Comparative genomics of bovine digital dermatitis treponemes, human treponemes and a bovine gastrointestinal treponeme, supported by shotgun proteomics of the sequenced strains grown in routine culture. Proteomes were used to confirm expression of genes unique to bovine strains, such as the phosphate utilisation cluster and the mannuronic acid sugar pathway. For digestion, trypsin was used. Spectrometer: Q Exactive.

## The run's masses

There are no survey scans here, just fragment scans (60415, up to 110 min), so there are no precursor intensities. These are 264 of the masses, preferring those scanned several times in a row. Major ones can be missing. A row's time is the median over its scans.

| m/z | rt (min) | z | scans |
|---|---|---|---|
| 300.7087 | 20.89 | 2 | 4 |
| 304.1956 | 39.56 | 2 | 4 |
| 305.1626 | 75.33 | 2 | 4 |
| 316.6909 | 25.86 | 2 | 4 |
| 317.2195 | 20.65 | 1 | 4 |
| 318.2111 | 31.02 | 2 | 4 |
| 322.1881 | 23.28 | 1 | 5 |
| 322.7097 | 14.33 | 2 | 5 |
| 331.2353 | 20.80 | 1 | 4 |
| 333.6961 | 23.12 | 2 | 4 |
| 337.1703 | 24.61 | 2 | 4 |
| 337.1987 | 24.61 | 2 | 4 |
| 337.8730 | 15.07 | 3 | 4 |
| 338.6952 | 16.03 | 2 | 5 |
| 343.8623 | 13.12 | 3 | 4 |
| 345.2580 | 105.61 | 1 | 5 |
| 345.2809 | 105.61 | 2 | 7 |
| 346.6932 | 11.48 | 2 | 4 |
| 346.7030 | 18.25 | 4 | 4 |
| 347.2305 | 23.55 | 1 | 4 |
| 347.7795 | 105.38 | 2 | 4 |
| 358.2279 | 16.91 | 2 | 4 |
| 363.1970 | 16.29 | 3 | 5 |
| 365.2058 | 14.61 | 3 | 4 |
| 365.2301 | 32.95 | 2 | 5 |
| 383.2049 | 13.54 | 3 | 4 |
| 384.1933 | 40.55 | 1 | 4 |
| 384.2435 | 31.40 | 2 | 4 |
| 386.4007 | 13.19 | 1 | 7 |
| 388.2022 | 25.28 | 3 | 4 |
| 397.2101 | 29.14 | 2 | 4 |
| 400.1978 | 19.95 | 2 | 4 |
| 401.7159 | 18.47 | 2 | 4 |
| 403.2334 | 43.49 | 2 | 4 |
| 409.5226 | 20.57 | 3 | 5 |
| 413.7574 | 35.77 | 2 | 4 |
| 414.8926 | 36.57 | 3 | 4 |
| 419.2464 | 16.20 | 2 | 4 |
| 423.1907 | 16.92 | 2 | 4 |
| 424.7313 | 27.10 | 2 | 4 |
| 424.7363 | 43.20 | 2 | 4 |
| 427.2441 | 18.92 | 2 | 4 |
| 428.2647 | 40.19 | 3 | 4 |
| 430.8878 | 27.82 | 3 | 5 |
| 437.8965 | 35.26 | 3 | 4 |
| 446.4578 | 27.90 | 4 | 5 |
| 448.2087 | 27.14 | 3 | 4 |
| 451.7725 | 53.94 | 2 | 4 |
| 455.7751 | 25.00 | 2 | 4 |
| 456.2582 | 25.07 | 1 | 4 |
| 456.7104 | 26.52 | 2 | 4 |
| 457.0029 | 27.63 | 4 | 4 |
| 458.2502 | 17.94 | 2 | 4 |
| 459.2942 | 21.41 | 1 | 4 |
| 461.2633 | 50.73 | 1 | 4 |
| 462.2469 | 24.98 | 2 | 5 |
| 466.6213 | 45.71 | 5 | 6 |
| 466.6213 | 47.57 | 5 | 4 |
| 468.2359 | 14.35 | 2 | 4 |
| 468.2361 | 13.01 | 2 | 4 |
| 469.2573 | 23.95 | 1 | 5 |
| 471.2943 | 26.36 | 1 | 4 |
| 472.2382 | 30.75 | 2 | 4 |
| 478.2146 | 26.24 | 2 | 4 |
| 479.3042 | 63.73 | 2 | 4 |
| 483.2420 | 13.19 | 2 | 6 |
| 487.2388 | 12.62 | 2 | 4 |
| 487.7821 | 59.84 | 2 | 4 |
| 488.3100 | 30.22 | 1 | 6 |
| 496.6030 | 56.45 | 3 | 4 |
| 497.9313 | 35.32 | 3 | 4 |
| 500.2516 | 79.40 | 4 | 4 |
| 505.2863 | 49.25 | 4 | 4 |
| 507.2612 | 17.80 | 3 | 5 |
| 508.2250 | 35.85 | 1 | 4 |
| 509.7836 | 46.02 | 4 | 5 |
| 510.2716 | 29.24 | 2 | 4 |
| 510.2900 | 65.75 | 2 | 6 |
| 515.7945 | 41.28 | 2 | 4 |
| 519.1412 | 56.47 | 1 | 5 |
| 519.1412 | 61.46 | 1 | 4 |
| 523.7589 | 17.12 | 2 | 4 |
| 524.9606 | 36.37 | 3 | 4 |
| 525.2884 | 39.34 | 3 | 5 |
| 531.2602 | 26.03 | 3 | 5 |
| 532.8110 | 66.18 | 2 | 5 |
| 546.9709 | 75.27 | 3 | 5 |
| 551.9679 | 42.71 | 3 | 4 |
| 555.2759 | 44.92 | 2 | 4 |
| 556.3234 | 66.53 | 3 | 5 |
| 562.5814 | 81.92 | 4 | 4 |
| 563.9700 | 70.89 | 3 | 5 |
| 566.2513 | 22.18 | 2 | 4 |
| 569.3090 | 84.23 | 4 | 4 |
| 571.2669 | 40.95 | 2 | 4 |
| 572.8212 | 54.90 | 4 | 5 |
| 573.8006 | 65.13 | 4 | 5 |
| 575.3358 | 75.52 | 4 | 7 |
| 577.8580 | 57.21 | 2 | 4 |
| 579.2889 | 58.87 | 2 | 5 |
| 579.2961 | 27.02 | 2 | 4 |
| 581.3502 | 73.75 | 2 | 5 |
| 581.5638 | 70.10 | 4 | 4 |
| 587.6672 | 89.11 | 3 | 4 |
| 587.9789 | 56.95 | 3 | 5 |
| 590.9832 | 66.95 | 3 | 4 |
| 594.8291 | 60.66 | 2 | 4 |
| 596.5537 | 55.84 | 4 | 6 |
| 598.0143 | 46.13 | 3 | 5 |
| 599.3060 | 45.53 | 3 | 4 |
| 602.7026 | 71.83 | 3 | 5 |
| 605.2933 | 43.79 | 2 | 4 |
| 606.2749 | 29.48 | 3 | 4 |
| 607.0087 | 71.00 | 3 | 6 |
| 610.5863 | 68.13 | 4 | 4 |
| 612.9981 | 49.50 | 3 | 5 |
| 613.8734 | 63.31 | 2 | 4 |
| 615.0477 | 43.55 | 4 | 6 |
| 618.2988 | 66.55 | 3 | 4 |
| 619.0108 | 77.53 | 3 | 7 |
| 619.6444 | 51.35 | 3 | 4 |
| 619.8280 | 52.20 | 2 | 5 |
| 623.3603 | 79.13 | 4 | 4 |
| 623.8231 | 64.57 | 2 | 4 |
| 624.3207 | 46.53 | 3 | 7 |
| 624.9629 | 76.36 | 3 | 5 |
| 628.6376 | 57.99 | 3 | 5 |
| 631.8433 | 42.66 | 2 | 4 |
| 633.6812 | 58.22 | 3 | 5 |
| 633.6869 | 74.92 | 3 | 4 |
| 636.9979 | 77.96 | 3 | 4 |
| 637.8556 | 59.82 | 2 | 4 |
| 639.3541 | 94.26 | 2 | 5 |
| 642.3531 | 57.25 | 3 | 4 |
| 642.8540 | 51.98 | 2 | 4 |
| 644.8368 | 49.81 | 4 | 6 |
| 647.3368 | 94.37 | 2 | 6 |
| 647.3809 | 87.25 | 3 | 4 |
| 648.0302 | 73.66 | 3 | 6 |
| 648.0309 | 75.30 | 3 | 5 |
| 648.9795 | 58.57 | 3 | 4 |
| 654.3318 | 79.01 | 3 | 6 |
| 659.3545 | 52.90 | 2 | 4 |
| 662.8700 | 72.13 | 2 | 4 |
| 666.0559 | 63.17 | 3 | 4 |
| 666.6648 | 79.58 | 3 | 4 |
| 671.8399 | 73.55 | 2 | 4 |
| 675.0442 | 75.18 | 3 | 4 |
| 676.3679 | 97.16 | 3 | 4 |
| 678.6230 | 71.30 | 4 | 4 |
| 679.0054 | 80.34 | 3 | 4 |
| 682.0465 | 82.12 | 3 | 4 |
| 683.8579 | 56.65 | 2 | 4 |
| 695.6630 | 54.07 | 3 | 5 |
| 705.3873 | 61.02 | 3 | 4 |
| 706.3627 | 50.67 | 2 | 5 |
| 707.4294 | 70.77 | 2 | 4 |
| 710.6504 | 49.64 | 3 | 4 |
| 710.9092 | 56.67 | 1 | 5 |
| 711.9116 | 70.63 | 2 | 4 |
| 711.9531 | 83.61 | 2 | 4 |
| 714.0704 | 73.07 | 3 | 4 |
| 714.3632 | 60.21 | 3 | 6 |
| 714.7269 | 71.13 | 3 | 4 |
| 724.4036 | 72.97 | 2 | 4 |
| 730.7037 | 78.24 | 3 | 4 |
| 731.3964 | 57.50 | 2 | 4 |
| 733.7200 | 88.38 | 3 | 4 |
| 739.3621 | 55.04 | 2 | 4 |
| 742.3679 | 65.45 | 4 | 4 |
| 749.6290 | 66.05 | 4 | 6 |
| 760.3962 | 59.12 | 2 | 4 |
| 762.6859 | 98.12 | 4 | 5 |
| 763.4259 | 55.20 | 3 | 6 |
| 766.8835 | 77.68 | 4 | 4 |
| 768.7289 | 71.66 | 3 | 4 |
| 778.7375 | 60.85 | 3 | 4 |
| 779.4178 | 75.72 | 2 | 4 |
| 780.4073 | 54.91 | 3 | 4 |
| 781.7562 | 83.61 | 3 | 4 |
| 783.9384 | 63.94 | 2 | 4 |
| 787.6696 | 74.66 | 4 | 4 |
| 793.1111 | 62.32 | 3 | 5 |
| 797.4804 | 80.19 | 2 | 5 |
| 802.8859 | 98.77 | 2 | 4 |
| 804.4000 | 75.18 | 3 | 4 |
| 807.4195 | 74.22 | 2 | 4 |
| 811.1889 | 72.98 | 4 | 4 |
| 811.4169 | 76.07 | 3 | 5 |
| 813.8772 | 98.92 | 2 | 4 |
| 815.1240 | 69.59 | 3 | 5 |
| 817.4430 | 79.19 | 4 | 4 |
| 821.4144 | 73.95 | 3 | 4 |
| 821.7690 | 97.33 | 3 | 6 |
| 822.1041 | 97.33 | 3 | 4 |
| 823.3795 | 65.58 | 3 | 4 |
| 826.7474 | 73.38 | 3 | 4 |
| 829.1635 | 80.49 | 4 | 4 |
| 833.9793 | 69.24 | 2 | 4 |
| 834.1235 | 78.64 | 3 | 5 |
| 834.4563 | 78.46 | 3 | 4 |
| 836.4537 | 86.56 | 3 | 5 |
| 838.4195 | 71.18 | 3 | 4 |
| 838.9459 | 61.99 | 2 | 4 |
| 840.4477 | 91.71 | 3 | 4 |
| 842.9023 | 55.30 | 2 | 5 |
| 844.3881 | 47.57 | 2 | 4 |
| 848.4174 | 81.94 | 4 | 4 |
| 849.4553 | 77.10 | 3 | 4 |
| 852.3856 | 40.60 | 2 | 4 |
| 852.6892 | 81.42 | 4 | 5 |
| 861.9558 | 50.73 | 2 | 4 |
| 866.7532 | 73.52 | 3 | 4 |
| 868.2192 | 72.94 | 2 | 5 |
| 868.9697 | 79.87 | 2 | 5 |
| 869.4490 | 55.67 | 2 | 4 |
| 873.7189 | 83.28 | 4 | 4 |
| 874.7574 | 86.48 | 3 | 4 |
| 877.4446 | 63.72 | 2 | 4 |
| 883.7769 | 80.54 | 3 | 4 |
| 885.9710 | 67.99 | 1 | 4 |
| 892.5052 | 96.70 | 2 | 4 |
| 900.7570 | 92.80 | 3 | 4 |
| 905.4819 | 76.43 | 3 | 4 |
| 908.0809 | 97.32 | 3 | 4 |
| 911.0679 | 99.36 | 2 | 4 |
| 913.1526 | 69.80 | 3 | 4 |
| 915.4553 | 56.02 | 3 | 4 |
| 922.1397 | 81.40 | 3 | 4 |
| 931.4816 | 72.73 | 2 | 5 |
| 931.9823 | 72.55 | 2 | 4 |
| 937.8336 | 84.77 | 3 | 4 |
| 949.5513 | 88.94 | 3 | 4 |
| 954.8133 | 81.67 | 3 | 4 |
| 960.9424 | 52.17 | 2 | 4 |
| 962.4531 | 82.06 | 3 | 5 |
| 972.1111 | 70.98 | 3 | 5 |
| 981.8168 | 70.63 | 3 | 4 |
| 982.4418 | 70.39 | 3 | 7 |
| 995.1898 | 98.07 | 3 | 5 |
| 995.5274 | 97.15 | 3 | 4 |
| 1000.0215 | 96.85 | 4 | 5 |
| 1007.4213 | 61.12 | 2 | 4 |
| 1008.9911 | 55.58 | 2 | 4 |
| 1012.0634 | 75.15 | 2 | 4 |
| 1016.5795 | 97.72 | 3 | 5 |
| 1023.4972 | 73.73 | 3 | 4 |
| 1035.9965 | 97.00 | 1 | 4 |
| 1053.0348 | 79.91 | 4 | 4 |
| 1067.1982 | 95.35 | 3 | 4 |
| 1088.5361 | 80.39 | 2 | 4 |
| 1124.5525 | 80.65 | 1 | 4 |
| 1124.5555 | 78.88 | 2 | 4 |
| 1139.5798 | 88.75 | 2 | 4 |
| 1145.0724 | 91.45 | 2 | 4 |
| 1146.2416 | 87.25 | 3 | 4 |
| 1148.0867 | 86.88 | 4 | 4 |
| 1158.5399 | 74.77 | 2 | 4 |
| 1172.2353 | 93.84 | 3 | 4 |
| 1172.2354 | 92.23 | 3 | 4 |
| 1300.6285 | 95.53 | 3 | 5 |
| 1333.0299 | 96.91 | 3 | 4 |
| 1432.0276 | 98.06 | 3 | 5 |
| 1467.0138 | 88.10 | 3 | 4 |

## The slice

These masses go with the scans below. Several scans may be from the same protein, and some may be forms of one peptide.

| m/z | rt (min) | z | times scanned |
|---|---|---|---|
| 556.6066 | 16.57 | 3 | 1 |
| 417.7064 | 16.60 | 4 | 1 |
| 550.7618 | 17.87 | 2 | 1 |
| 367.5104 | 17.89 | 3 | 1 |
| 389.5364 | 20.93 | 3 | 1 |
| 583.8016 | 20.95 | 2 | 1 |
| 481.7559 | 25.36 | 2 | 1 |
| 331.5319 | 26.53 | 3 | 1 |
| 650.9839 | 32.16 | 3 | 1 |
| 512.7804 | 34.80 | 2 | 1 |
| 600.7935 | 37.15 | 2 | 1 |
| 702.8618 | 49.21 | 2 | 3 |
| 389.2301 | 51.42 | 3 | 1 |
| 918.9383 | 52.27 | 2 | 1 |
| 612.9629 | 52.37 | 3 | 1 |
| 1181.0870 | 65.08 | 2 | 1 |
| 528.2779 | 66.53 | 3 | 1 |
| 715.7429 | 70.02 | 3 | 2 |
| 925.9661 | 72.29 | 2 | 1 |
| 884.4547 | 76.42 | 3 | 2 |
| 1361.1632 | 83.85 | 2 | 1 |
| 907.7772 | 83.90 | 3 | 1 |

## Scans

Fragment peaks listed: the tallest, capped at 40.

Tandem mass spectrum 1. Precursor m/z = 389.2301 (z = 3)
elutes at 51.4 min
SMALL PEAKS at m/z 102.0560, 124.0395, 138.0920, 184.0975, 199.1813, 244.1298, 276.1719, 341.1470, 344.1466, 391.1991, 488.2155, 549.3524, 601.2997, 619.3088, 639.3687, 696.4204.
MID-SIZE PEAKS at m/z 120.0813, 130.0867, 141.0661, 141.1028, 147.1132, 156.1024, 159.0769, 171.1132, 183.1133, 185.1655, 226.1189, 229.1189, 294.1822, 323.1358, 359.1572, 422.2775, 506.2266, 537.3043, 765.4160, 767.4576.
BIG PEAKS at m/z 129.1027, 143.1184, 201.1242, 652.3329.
Best candidate: GELVAFVFRK, probability 0.85; or something else, probability 0.15
Protein: IMP dehydrogenase (FUT82_03890, A0A0B7H1R5, Treponema phagedenis)
Fragment matches:
102.0560: immonium E
120.0813: immonium F
129.1027: y(1)-H2O
130.0867: y(1)-NH3
147.1132: y(1)
159.0769: a(2)
549.3524: y(4)
696.4204: y(5)
767.4576: y(6)

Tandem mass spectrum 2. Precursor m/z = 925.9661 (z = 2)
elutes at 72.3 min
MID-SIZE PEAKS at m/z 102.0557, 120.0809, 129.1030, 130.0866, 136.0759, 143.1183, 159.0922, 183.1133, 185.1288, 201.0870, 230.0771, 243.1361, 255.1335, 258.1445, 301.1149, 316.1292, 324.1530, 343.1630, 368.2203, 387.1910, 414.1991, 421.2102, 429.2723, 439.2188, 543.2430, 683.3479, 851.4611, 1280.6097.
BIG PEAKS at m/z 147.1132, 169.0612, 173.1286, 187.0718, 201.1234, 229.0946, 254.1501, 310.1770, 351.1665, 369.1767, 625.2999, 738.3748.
Best candidate: EGISLAEANDLIWEYK, probability 0.99
Protein: IMP dehydrogenase (FUT82_03890, A0A0B7H1R5, Treponema phagedenis)
Fragment matches:
102.0557: a(1)
129.1030: y(1)-H2O
130.0866: y(1)-NH3
136.0759: immonium Y
147.1132: y(1)
159.0922: immonium W
169.0612: b(2)-H2O
173.1286: int IS-CO
183.1133: int IS-H2O
185.1288: int LA
187.0718: b(2)
201.0870: int AE
201.1234: int IS
230.0771: int ND
258.1445: int GIS
301.1149: int AND
310.1770: y(2)
316.1292: int WE
343.1630: int NDL
369.1767: b(4)-H2O
387.1910: b(4)
414.1991: int ANDL
421.2102: y(3)-H2O
439.2188: y(3)
625.2999: y(4)
738.3748: y(5)
851.4611: y(6)
1280.6097: y(10)

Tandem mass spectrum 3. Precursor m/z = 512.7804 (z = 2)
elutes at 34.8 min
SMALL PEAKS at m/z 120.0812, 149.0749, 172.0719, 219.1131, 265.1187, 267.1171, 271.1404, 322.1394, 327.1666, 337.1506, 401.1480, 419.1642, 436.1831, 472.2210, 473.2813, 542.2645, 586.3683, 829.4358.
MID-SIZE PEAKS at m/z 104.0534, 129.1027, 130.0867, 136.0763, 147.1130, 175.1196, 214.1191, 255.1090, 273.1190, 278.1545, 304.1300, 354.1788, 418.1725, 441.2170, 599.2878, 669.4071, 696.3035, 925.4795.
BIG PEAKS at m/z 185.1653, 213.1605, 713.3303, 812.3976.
Best candidate: VLVNGTYMK, probability 0.99
Protein: IMP dehydrogenase (FUT82_03890, A0A0B7H1R5, Treponema phagedenis)
Fragment matches:
104.0534: immonium M
129.1027: y(1)-H2O
130.0867: y(1)-NH3
136.0763: immonium Y
147.1130: y(1)
172.0719: int NG
185.1653: a(2)
213.1605: b(2)
214.1191: int VN
255.1090: int NGT-H2O
265.1187: int TY
271.1404: int VNG
273.1190: int NGT
278.1545: y(2)
304.1300: int GTY-H2O
322.1394: int GTY
436.1831: int NGTY
441.2170: y(3)
542.2645: y(4)
599.2878: y(5)
696.3035: y(6)-NH3
713.3303: y(6)
812.3976: y(7)
925.4795: y(8)

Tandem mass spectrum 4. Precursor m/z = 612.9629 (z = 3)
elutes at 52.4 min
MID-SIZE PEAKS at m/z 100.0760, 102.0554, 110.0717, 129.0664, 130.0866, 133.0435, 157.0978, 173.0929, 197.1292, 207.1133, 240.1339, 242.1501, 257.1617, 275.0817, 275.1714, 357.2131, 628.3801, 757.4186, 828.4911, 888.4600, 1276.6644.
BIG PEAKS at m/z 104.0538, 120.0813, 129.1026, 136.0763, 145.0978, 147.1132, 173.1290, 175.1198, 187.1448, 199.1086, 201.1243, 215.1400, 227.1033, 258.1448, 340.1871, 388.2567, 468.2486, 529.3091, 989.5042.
Best candidate: ATMC(cam)NC(cam)GTLTIPELQK, probability 0.90
Protein: IMP dehydrogenase (FUT82_03890, A0A0B7H1R5, Treponema phagedenis)
Fragment matches:
102.0554: immonium E
104.0538: immonium M
129.1026: y(1)-H2O
130.0866: y(1)-NH3
133.0435: immonium C(cam)
145.0978: a(2)
147.1132: y(1)
173.0929: b(2)
257.1617: y(2)-H2O
258.1448: y(2)-NH3
275.1714: y(2)
388.2567: y(3)
828.4911: y(7)

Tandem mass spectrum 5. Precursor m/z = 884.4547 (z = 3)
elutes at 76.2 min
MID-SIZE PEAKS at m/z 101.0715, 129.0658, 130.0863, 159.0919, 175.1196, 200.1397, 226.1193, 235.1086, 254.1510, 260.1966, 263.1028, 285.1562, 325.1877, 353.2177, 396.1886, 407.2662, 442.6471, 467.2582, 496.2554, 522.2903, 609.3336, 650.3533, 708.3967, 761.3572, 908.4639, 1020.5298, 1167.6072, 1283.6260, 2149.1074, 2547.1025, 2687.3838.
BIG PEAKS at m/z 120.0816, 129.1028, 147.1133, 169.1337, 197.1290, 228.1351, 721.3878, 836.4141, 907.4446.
Best candidate: VPVGAGNIVDKDGFDFLADAGADFIK, probability 0.99
Protein: IMP dehydrogenase (FUT82_03890, A0A0B7H1R5, Treponema phagedenis)
Fragment matches:
101.0715: int GA-CO
120.0816: immonium F
129.0658: int GA
129.1028: y(1)-H2O
130.0863: y(1)-NH3
147.1133: y(1)
169.1337: a(2)
197.1290: b(2)
200.1397: int NI-CO
228.1351: int NI
235.1086: int FD-CO
254.1510: int PVG
260.1966: y(2)
263.1028: int FD
285.1562: int GNI
325.1877: int PVGA
353.2177: b(4)
407.2662: y(3)
522.2903: y(4)
650.3533: y(6)
708.3967: b(8)
721.3878: y(7)
836.4141: y(8)
907.4446: y(9)
908.4639: b(18)^2
1020.5298: y(10)
1167.6072: y(11)

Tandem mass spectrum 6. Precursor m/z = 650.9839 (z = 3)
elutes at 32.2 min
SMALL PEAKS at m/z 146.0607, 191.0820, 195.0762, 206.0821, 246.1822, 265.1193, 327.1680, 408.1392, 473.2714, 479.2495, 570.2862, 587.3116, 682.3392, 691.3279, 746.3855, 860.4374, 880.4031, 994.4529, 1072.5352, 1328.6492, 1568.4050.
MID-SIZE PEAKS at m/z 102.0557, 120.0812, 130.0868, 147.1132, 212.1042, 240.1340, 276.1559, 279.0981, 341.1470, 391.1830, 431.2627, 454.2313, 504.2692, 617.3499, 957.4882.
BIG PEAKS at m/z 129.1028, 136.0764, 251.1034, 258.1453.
Best candidate: DYESKKENPNELLDEK, probability 0.99
Protein: IMP dehydrogenase (FUT82_03890, A0A0B7H1R5, Treponema phagedenis)
Fragment matches:
102.0557: immonium E
129.1028: y(1)-H2O
130.0868: y(1)-NH3
136.0764: immonium Y
147.1132: y(1)
212.1042: int NP
251.1034: a(2)
258.1453: y(2)-H2O
276.1559: y(2)
279.0981: b(2)
341.1470: int ENP
391.1830: y(3)
408.1392: b(3)
454.2313: int PNEL
473.2714: int ESKK
479.2495: y(8)^2
504.2692: y(4)
617.3499: y(5)
682.3392: int PNELLD
746.3855: y(6)
860.4374: y(7)
880.4031: b(7)
957.4882: y(8)
994.4529: b(8)

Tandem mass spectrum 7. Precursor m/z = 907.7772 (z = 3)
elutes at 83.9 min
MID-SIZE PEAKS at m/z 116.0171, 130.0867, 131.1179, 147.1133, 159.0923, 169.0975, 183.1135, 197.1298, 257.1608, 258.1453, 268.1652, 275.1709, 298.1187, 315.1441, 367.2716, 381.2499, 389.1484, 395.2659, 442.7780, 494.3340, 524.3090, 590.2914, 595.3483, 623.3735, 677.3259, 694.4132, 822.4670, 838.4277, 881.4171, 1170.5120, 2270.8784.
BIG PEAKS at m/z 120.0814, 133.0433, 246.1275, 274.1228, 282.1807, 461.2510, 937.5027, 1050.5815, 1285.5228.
Best candidate: VPALIEAGADILC(cam)IDSSDGFSEWQK, probability 0.99
Protein: IMP dehydrogenase (FUT82_03890, A0A0B7H1R5, Treponema phagedenis)
Fragment matches:
120.0814: immonium F
130.0867: y(1)-NH3
133.0433: immonium C(cam)
147.1133: y(1)
159.0923: immonium W
169.0975: int PA
197.1298: b(2)
246.1275: int LC(cam)-CO
257.1608: y(2)-H2O
258.1453: y(2)-NH3
268.1652: b(3)
274.1228: int LC(cam)
275.1709: y(2)
282.1807: int PAL
315.1441: int WQ
381.2499: b(4)
389.1484: int C(cam)ID
395.2659: int PALI
461.2510: y(3)
494.3340: b(5)
524.3090: int PALIE
590.2914: y(4)
595.3483: int PALIEA
623.3735: b(6)
677.3259: y(5)
694.4132: b(7)
822.4670: b(9)
881.4171: y(7)
937.5027: b(10)
1050.5815: b(11)
1170.5120: y(10)
1285.5228: y(11)

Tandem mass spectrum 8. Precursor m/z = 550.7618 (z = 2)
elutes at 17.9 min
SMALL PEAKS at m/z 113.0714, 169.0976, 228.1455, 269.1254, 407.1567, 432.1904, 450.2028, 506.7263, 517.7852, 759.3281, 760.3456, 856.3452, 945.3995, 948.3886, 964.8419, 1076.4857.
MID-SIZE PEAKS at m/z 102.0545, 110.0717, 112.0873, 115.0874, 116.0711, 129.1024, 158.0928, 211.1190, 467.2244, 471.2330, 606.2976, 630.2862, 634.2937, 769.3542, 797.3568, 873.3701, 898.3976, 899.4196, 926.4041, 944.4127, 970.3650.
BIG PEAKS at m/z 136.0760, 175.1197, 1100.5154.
Best candidate: ARNEYYER, probability 0.99
Protein: IMP dehydrogenase (FUT82_03890, A0A0B7H1R5, Treponema phagedenis)
Fragment matches:
102.0545: immonium E
112.0873: immonium R-NH3
136.0760: immonium Y
158.0928: y(1)-NH3
175.1197: y(1)
211.1190: b(2)-NH3
228.1455: b(2)
407.1567: int NEY
450.2028: y(3)-NH3
467.2244: y(3)
471.2330: b(4)
506.7263: y(7)-NH3^2
606.2976: a(5)
630.2862: y(4)
634.2937: b(5)
759.3281: y(5)
797.3568: b(6)
856.3452: y(6)-NH3
873.3701: y(6)
926.4041: b(7)
1100.5154: precursor

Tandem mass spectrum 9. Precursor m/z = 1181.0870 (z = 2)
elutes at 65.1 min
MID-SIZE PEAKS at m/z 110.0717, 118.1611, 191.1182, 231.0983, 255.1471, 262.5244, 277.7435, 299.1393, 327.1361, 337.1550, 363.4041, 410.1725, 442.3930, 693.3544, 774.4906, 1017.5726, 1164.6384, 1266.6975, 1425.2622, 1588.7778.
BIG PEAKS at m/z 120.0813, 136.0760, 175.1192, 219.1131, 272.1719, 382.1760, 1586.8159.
Best candidate: AFYYTEPSHTFNEYLLIPR, probability 0.90
Protein: IMP dehydrogenase (FUT82_03890, A0A0B7H1R5, Treponema phagedenis)
Fragment matches:
110.0717: immonium H
120.0813: immonium F
136.0760: immonium Y
175.1192: y(1)
191.1182: a(2)
219.1131: b(2)
231.0983: int TE
255.1471: y(2)-NH3
272.1719: y(2)
299.1393: int YY-CO
327.1361: int YY
382.1760: b(3)
774.4906: y(6)
1017.5726: y(8)
1164.6384: y(9)

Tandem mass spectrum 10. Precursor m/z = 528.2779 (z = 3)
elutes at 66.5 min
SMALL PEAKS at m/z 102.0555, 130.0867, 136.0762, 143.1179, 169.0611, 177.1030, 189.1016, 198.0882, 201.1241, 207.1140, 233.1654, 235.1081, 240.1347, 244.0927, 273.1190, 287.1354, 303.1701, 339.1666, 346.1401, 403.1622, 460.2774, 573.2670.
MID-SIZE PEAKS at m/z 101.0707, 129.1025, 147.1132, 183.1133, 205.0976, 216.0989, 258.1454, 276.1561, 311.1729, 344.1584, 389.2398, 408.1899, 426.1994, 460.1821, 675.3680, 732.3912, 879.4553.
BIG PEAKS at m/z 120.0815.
Best candidate: EGGLSFIFGSQAIEK, probability 0.99
Protein: IMP dehydrogenase (FUT82_03890, A0A0B7H1R5, Treponema phagedenis)
Fragment matches:
101.0707: immonium Q
102.0555: a(1)
120.0815: immonium F
129.1025: y(1)-H2O
130.0867: y(1)-NH3
147.1132: y(1)
169.0611: b(2)-H2O
177.1030: int FG-CO
183.1133: int LS-H2O
201.1241: int LS
205.0976: int FG
207.1140: int SF-CO
216.0989: a(3)
235.1081: int SF
244.0927: b(3)
258.1454: y(2)-H2O
273.1190: int GSQ
276.1561: y(2)
287.1354: int SQA
339.1666: b(4)-H2O
344.1584: int GSQA
389.2398: y(3)
426.1994: b(5)-H2O
460.2774: y(4)
573.2670: b(6)-H2O
675.3680: y(6)
732.3912: y(7)
879.4553: y(8)

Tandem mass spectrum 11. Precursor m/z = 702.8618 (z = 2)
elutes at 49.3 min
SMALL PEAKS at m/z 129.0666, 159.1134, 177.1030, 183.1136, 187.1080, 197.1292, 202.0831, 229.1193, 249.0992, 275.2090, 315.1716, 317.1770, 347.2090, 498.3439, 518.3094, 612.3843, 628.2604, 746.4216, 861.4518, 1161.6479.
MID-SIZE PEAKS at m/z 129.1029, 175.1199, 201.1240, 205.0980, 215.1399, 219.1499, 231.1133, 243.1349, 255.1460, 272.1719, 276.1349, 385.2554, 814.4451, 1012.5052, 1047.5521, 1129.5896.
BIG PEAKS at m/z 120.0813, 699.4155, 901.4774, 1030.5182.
Best candidate: AGFVESDSNILPR, probability 0.99
Protein: IMP dehydrogenase (FUT82_03890, A0A0B7H1R5, Treponema phagedenis)
Fragment matches:
120.0813: immonium F
129.0666: b(2)
175.1199: y(1)
177.1030: int GF-CO
201.1240: int VE-CO
202.0831: int SN
205.0980: int GF
229.1193: int VE
255.1460: y(2)-NH3
272.1719: y(2)
276.1349: b(3)
385.2554: y(3)
498.3439: y(4)
612.3843: y(5)
699.4155: y(6)
814.4451: y(7)
901.4774: y(8)
1012.5052: y(9)-H2O
1030.5182: y(9)
1129.5896: y(10)
Another precursor seems to contribute: EILSVDVEGWKK (2+, m/z 701.88): b(2) 243.1349, y(2) 275.2090, y(4) 518.3094, y(6) 746.4216, y(7) 861.4518, y(9) 1047.5521

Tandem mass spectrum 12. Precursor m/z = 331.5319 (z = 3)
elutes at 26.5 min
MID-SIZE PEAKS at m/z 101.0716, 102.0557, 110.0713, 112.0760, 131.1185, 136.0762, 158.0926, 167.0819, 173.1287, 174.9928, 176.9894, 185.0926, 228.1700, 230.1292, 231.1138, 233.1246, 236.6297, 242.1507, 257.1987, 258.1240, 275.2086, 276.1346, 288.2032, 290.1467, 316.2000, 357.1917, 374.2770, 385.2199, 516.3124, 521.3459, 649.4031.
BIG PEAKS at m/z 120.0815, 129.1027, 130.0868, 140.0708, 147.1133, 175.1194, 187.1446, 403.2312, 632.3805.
Best candidate: ETIQFVKK, probability 0.99
Protein: IMP dehydrogenase (FUT82_03890, A0A0B7H1R5, Treponema phagedenis)
Fragment matches:
101.0716: immonium Q
102.0557: a(1)
120.0815: immonium F
129.1027: y(1)-H2O
130.0868: y(1)-NH3
147.1133: y(1)
257.1987: y(2)-H2O
275.2086: y(2)
374.2770: y(3)
521.3459: y(4)
632.3805: y(5)-NH3
649.4031: y(5)

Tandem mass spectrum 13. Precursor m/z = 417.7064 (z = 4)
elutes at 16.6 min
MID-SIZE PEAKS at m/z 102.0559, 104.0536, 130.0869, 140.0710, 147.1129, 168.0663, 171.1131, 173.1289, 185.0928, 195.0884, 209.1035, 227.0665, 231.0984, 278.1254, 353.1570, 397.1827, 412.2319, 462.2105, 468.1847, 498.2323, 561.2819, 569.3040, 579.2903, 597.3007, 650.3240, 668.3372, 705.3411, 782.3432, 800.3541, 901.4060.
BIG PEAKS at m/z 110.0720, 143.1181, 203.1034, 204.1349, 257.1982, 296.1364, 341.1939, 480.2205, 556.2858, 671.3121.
Best candidate: TGHTTVAVTEDGSAHGK, probability 0.99
Protein: IMP dehydrogenase (FUT82_03890, A0A0B7H1R5, Treponema phagedenis)
Fragment matches:
102.0559: immonium E
110.0720: immonium H
130.0869: y(1)-NH3
143.1181: int VA-CO
147.1129: y(1)
171.1131: int VA
185.0928: int TT-H2O
195.0884: int GH
203.1034: int TT
204.1349: y(2)
209.1035: int AH
231.0984: int TE
278.1254: b(3)-H2O
296.1364: b(3)
341.1939: y(3)
353.1570: int GSAH
397.1827: b(4)
412.2319: y(4)
480.2205: b(5)-H2O
498.2323: b(5)
556.2858: y(6)
569.3040: a(6)
579.2903: b(6)-H2O
597.3007: b(6)
650.3240: b(7)-H2O
668.3372: b(7)
671.3121: y(7)
782.3432: y(8)-H2O
800.3541: y(8)
901.4060: y(9)

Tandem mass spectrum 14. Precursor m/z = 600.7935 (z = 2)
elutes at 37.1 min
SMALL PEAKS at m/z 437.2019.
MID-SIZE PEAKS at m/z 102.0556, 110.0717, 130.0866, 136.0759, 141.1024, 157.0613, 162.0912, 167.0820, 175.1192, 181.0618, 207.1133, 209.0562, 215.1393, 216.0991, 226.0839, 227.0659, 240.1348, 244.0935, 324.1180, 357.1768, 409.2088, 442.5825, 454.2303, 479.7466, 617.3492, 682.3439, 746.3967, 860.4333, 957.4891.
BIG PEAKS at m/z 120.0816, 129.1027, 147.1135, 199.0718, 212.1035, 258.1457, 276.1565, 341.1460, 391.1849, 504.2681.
Relative to scan 6, the neutral mass is about 750.36 Da lighter. Recurring here: that scan's y(1), y(2), y(3), y(4), y(5), y(6), y(7) and y(8). Moved by the same mass: scan 6's b(8) to 244.0935 (b(2) here).
Best candidate: ENPNELLDEK, probability 0.99
Protein: IMP dehydrogenase (FUT82_03890, A0A0B7H1R5, Treponema phagedenis)
Fragment matches:
102.0556: a(1)
129.1027: y(1)-H2O
130.0866: y(1)-NH3
147.1135: y(1)
212.1035: int NP
216.0991: a(2)
226.0839: b(2)-H2O
227.0659: b(2)-NH3
244.0935: b(2)
258.1457: y(2)-H2O
276.1565: y(2)
324.1180: b(3)-NH3
341.1460: b(3)
357.1768: int NEL
391.1849: y(3)
454.2303: int PNEL
504.2681: y(4)
617.3492: y(5)
682.3439: int PNELLD
746.3967: y(6)
860.4333: y(7)
957.4891: y(8)

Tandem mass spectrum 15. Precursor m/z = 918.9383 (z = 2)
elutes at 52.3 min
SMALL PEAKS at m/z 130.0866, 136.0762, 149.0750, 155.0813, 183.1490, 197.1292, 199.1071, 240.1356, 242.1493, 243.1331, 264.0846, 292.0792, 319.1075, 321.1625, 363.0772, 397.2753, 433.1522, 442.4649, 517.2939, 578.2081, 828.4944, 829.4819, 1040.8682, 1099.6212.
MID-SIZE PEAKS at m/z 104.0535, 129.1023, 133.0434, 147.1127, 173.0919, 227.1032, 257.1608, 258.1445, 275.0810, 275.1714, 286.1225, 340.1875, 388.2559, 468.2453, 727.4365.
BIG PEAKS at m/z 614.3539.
Same neutral mass as scan 4, at another charge and at about the same time. Recurring here: scan 4's b(2), y(1), y(2), y(3) and y(7).
Best candidate: ATMC(cam)NC(cam)GTLTIPELQK, probability 0.99
Protein: IMP dehydrogenase (FUT82_03890, A0A0B7H1R5, Treponema phagedenis)
Fragment matches:
104.0535: immonium M
129.1023: y(1)-H2O
130.0866: y(1)-NH3
133.0434: immonium C(cam)
147.1127: y(1)
155.0813: b(2)-H2O
173.0919: b(2)
199.1071: int PE-CO
227.1032: int PE
242.1493: int LQ
243.1331: int EL
257.1608: y(2)-H2O
258.1445: y(2)-NH3
264.0846: int MC(cam)-CO
275.0810: int C(cam)N
275.1714: y(2)
286.1225: b(3)-H2O
292.0792: int MC(cam)
319.1075: int C(cam)GT
340.1875: int IPE
388.2559: y(3)
433.1522: int NC(cam)GT
468.2453: int PELQ
517.2939: y(4)
578.2081: b(5)
614.3539: y(5)
727.4365: y(6)
828.4944: y(7)
1099.6212: y(10)

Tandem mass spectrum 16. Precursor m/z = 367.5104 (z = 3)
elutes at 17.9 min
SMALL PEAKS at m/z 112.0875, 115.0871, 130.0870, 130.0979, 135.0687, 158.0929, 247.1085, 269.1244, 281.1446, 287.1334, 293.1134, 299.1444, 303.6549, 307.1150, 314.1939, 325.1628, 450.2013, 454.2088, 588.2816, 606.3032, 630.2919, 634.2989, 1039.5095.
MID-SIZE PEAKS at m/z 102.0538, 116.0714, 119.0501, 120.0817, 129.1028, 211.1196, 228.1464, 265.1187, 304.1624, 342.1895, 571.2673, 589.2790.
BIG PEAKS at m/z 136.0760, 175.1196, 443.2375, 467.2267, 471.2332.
The same neutral mass as scan 8, in a different charge state and at about the same time. Recurring here: that scan's b(2), b(4), b(5), y(1), y(3) and y(4).
Best candidate: ARNEYYER, probability 0.99
Protein: IMP dehydrogenase (FUT82_03890, A0A0B7H1R5, Treponema phagedenis)
Fragment matches:
112.0875: immonium R-NH3
136.0760: immonium Y
158.0929: y(1)-NH3
175.1196: y(1)
211.1196: b(2)-NH3
228.1464: b(2)
265.1187: int EY-CO
287.1334: y(2)-NH3
293.1134: int EY
304.1624: y(2)
314.1939: a(3)
325.1628: b(3)-NH3
342.1895: b(3)
443.2375: a(4)
450.2013: y(3)-NH3
454.2088: b(4)-NH3
467.2267: y(3)
471.2332: b(4)
606.3032: a(5)
630.2919: y(4)
634.2989: b(5)

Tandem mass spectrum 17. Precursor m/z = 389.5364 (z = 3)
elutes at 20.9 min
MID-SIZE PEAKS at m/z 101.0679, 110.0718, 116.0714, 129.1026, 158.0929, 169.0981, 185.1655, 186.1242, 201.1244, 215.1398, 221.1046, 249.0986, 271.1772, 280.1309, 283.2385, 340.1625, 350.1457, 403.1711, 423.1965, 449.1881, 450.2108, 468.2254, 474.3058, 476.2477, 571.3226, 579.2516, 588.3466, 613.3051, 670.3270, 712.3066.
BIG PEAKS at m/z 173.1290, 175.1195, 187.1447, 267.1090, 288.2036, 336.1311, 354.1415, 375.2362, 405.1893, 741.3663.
Best candidate: EHSPQNVSLR, probability 0.99
Protein: IMP dehydrogenase (FUT82_03890, A0A0B7H1R5, Treponema phagedenis)
Fragment matches:
110.0718: immonium H
158.0929: y(1)-NH3
173.1290: int SL-CO
175.1195: y(1)
201.1244: int SL
249.0986: b(2)-H2O
267.1090: b(2)
271.1772: y(2)-NH3
288.2036: y(2)
336.1311: b(3)-H2O
340.1625: int PQN
354.1415: b(3)
375.2362: y(3)
450.2108: int HSPQ
474.3058: y(4)
571.3226: y(5)-NH3
579.2516: b(5)
588.3466: y(5)
Another precursor seems to contribute: TIVIAGHGQSGK (3+, m/z 389.89): b(2) 215.1398, y(5) 476.2477, y(6) 613.3051, y(7) 670.3270, y(8) 741.3663

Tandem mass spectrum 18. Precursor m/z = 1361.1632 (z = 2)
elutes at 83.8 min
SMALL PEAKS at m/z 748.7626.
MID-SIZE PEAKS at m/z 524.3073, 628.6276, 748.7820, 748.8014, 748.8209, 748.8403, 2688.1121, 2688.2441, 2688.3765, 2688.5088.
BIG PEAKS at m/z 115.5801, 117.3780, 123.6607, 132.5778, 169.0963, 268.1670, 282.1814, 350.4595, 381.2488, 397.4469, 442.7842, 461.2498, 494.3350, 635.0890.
The same neutral mass as scan 7, in a different charge state and at about the same time. Recurring here: scan 7's b(3), b(4), b(5) and y(3).
Best candidate: VPALIEAGADILC(cam)IDSSDGFSEWQK, probability 0.60; or something else, probability 0.40
Protein: IMP dehydrogenase (FUT82_03890, A0A0B7H1R5, Treponema phagedenis), if the peptide is right
Fragment matches:
268.1670: b(3)
282.1814: int PAL
381.2488: b(4)
461.2498: y(3)
494.3350: b(5)
524.3073: int PALIE

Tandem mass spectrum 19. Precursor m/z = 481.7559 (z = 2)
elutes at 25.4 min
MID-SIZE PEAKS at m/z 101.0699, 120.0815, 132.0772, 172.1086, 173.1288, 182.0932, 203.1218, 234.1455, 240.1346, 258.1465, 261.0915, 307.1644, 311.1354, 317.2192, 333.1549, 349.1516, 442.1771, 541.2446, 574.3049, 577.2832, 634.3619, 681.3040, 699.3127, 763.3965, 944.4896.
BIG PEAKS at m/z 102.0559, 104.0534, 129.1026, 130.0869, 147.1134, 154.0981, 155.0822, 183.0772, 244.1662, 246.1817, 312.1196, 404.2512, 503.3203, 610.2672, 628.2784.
Best candidate: QAEMVSAVK, probability 0.99
Protein: IMP dehydrogenase (FUT82_03890, A0A0B7H1R5, Treponema phagedenis)
Fragment matches:
101.0699: a(1)
102.0559: immonium E
104.0534: immonium M
129.1026: y(1)-H2O
130.0869: y(1)-NH3
147.1134: y(1)
172.1086: a(2)
182.0932: b(2)-H2O
183.0772: b(2)-NH3
240.1346: int VSA-H2O
246.1817: y(2)
258.1465: int VSA
261.0915: int EM
311.1354: b(3)-H2O
312.1196: b(3)-NH3
317.2192: y(3)
404.2512: y(4)
442.1771: b(4)-H2O
503.3203: y(5)
541.2446: b(5)-H2O
628.2784: b(6)-H2O
634.3619: y(6)
699.3127: b(7)-H2O
763.3965: y(7)

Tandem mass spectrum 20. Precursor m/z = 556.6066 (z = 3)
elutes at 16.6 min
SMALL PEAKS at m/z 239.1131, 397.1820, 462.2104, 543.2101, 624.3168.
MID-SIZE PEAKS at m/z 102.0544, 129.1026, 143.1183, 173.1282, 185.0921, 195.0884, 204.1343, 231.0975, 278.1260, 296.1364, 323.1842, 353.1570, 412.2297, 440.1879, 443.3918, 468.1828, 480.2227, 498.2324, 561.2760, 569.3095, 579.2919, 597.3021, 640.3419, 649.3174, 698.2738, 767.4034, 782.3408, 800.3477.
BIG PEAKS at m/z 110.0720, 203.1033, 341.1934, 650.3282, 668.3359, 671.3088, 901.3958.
The same neutral mass as scan 13, at another charge and at about the same time. Recurring here: scan 13's b(6), b(7), y(2), y(3), y(4), y(7), y(8) and y(9).
Best candidate: TGHTTVAVTEDGSAHGK, probability 0.98
Protein: IMP dehydrogenase (FUT82_03890, A0A0B7H1R5, Treponema phagedenis)
Fragment matches:
102.0544: immonium E
110.0720: immonium H
129.1026: y(1)-H2O
185.0921: int TT-H2O
195.0884: int GH
203.1033: int TT
204.1343: y(2)
231.0975: int TE
239.1131: int HT
278.1260: b(3)-H2O
296.1364: b(3)
323.1842: y(3)-H2O
341.1934: y(3)
353.1570: int GSAH
397.1820: b(4)
412.2297: y(4)
480.2227: b(5)-H2O
498.2324: b(5)
579.2919: b(6)-H2O
597.3021: b(6)
640.3419: a(7)
650.3282: b(7)-H2O
668.3359: b(7)
671.3088: y(7)
767.4034: b(8)
782.3408: y(8)-H2O
800.3477: y(8)
901.3958: y(9)

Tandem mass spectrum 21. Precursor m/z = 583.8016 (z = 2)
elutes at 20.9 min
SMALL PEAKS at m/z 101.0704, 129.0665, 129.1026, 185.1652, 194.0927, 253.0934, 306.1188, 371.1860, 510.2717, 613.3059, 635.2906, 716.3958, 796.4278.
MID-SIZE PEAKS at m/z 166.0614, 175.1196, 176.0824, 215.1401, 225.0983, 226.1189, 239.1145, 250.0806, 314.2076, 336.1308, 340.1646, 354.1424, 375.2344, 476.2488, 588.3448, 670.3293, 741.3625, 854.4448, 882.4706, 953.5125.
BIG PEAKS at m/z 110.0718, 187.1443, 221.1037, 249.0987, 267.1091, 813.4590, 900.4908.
Same neutral mass as scan 17, in a different charge state and at about the same time. The peaks in common include that scan's b(2), b(3), y(1), y(3) and y(5).
Best candidate: EHSPQNVSLR, probability 0.99
Protein: IMP dehydrogenase (FUT82_03890, A0A0B7H1R5, Treponema phagedenis)
Fragment matches:
101.0704: immonium Q
110.0718: immonium H
175.1196: y(1)
225.0983: int HS
226.1189: int PQ
239.1145: a(2)
249.0987: b(2)-H2O
267.1091: b(2)
336.1308: b(3)-H2O
340.1646: int PQN
354.1424: b(3)
375.2344: y(3)
510.2717: y(9)-H2O^2
588.3448: y(5)
716.3958: y(6)
796.4278: y(7)-NH3
813.4590: y(7)
882.4706: y(8)-H2O
900.4908: y(8)
Another precursor seems to contribute: TIVIAGHGQSGK (2+, m/z 584.33): b(2) 215.1401, b(3) 314.2076, y(5) 476.2488, y(6) 613.3059, y(7) 670.3293, y(8) 741.3625, y(9) 854.4448, y(10) 953.5125

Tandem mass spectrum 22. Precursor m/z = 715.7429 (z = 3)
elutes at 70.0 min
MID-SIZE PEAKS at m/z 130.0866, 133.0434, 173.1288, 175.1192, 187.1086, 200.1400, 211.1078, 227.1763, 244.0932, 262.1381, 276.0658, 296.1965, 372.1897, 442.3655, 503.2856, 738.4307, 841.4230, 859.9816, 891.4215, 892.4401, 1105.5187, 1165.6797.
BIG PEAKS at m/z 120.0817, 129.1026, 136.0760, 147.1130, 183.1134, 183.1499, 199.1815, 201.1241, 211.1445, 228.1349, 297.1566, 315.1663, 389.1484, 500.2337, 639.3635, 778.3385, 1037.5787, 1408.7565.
Best candidate: LNSLPIVNEKGELVAFVFR, probability 0.90
Protein: IMP dehydrogenase (FUT82_03890, A0A0B7H1R5, Treponema phagedenis)
Fragment matches:
120.0817: immonium F
175.1192: y(1)
200.1400: a(2)
211.1078: b(2)-NH3
228.1349: b(2)
297.1566: b(3)-H2O
315.1663: b(3)
372.1897: int NEK
639.3635: y(5)
738.4307: y(6)
1037.5787: y(9)
1408.7565: y(12)
Another precursor seems to contribute: LLSITEPSSIDVLC(cam)DIQDK (3+, m/z 716.04): y(1) 147.1130, b(2) 227.1763, y(2) 262.1381, y(4) 503.2856, y(6) 778.3385, y(7) 891.4215, y(9) 1105.5187

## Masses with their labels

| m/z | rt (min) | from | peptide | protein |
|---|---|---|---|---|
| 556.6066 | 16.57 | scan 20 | TGHTTVAVTEDGSAHGK | IMP dehydrogenase (A0A0B7H1R5) |
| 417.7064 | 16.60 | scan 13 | TGHTTVAVTEDGSAHGK | IMP dehydrogenase (A0A0B7H1R5) |
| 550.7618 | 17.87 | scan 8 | ARNEYYER | IMP dehydrogenase (A0A0B7H1R5) |
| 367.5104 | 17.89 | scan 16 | ARNEYYER | IMP dehydrogenase (A0A0B7H1R5) |
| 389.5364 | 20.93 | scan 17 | EHSPQNVSLR | IMP dehydrogenase (A0A0B7H1R5) |
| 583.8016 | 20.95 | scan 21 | EHSPQNVSLR | IMP dehydrogenase (A0A0B7H1R5) |
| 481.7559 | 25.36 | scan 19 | QAEMVSAVK | IMP dehydrogenase (A0A0B7H1R5) |
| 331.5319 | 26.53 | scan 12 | ETIQFVKK | IMP dehydrogenase (A0A0B7H1R5) |
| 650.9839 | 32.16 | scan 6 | DYESKKENPNELLDEK | IMP dehydrogenase (A0A0B7H1R5) |
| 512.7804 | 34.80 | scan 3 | VLVNGTYMK | IMP dehydrogenase (A0A0B7H1R5) |
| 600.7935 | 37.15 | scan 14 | ENPNELLDEK | IMP dehydrogenase (A0A0B7H1R5) |
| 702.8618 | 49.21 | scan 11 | AGFVESDSNILPR | IMP dehydrogenase (A0A0B7H1R5) |
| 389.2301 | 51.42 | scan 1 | GELVAFVFRK | IMP dehydrogenase (A0A0B7H1R5) |
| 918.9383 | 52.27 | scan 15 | ATMC(cam)NC(cam)GTLTIPELQK | IMP dehydrogenase (A0A0B7H1R5) |
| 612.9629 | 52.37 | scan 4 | ATMC(cam)NC(cam)GTLTIPELQK | IMP dehydrogenase (A0A0B7H1R5) |
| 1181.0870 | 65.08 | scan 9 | AFYYTEPSHTFNEYLLIPR | IMP dehydrogenase (A0A0B7H1R5) |
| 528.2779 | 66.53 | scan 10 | EGGLSFIFGSQAIEK | IMP dehydrogenase (A0A0B7H1R5) |
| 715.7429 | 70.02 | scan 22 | LNSLPIVNEKGELVAFVFR | IMP dehydrogenase (A0A0B7H1R5) |
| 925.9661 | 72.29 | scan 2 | EGISLAEANDLIWEYK | IMP dehydrogenase (A0A0B7H1R5) |
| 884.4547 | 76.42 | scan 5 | VPVGAGNIVDKDGFDFLADAGADFIK | IMP dehydrogenase (A0A0B7H1R5) |
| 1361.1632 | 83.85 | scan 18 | VPALIEAGADILC(cam)IDSSDGFSEWQK (uncertain) | IMP dehydrogenase (A0A0B7H1R5), if the peptide is right |
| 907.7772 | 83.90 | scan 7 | VPALIEAGADILC(cam)IDSSDGFSEWQK | IMP dehydrogenase (A0A0B7H1R5) |

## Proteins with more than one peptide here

- Scans 1, 2, 3, 4, 5, 6, 7, 8, 9, 10, 11, 12, 13, 14, 15, 16, 17, 19, 20, 21 and 22: 17 peptides of IMP dehydrogenase (FUT82_03890, A0A0B7H1R5, Treponema phagedenis). These scans cover residues 2-20, 25-34, 74-97, 101-113, 126-142, 178-229, 247-279, 285-310, 341-348, 395-403 and 456-471 of its 501 residues. Scan 18 may belong here too.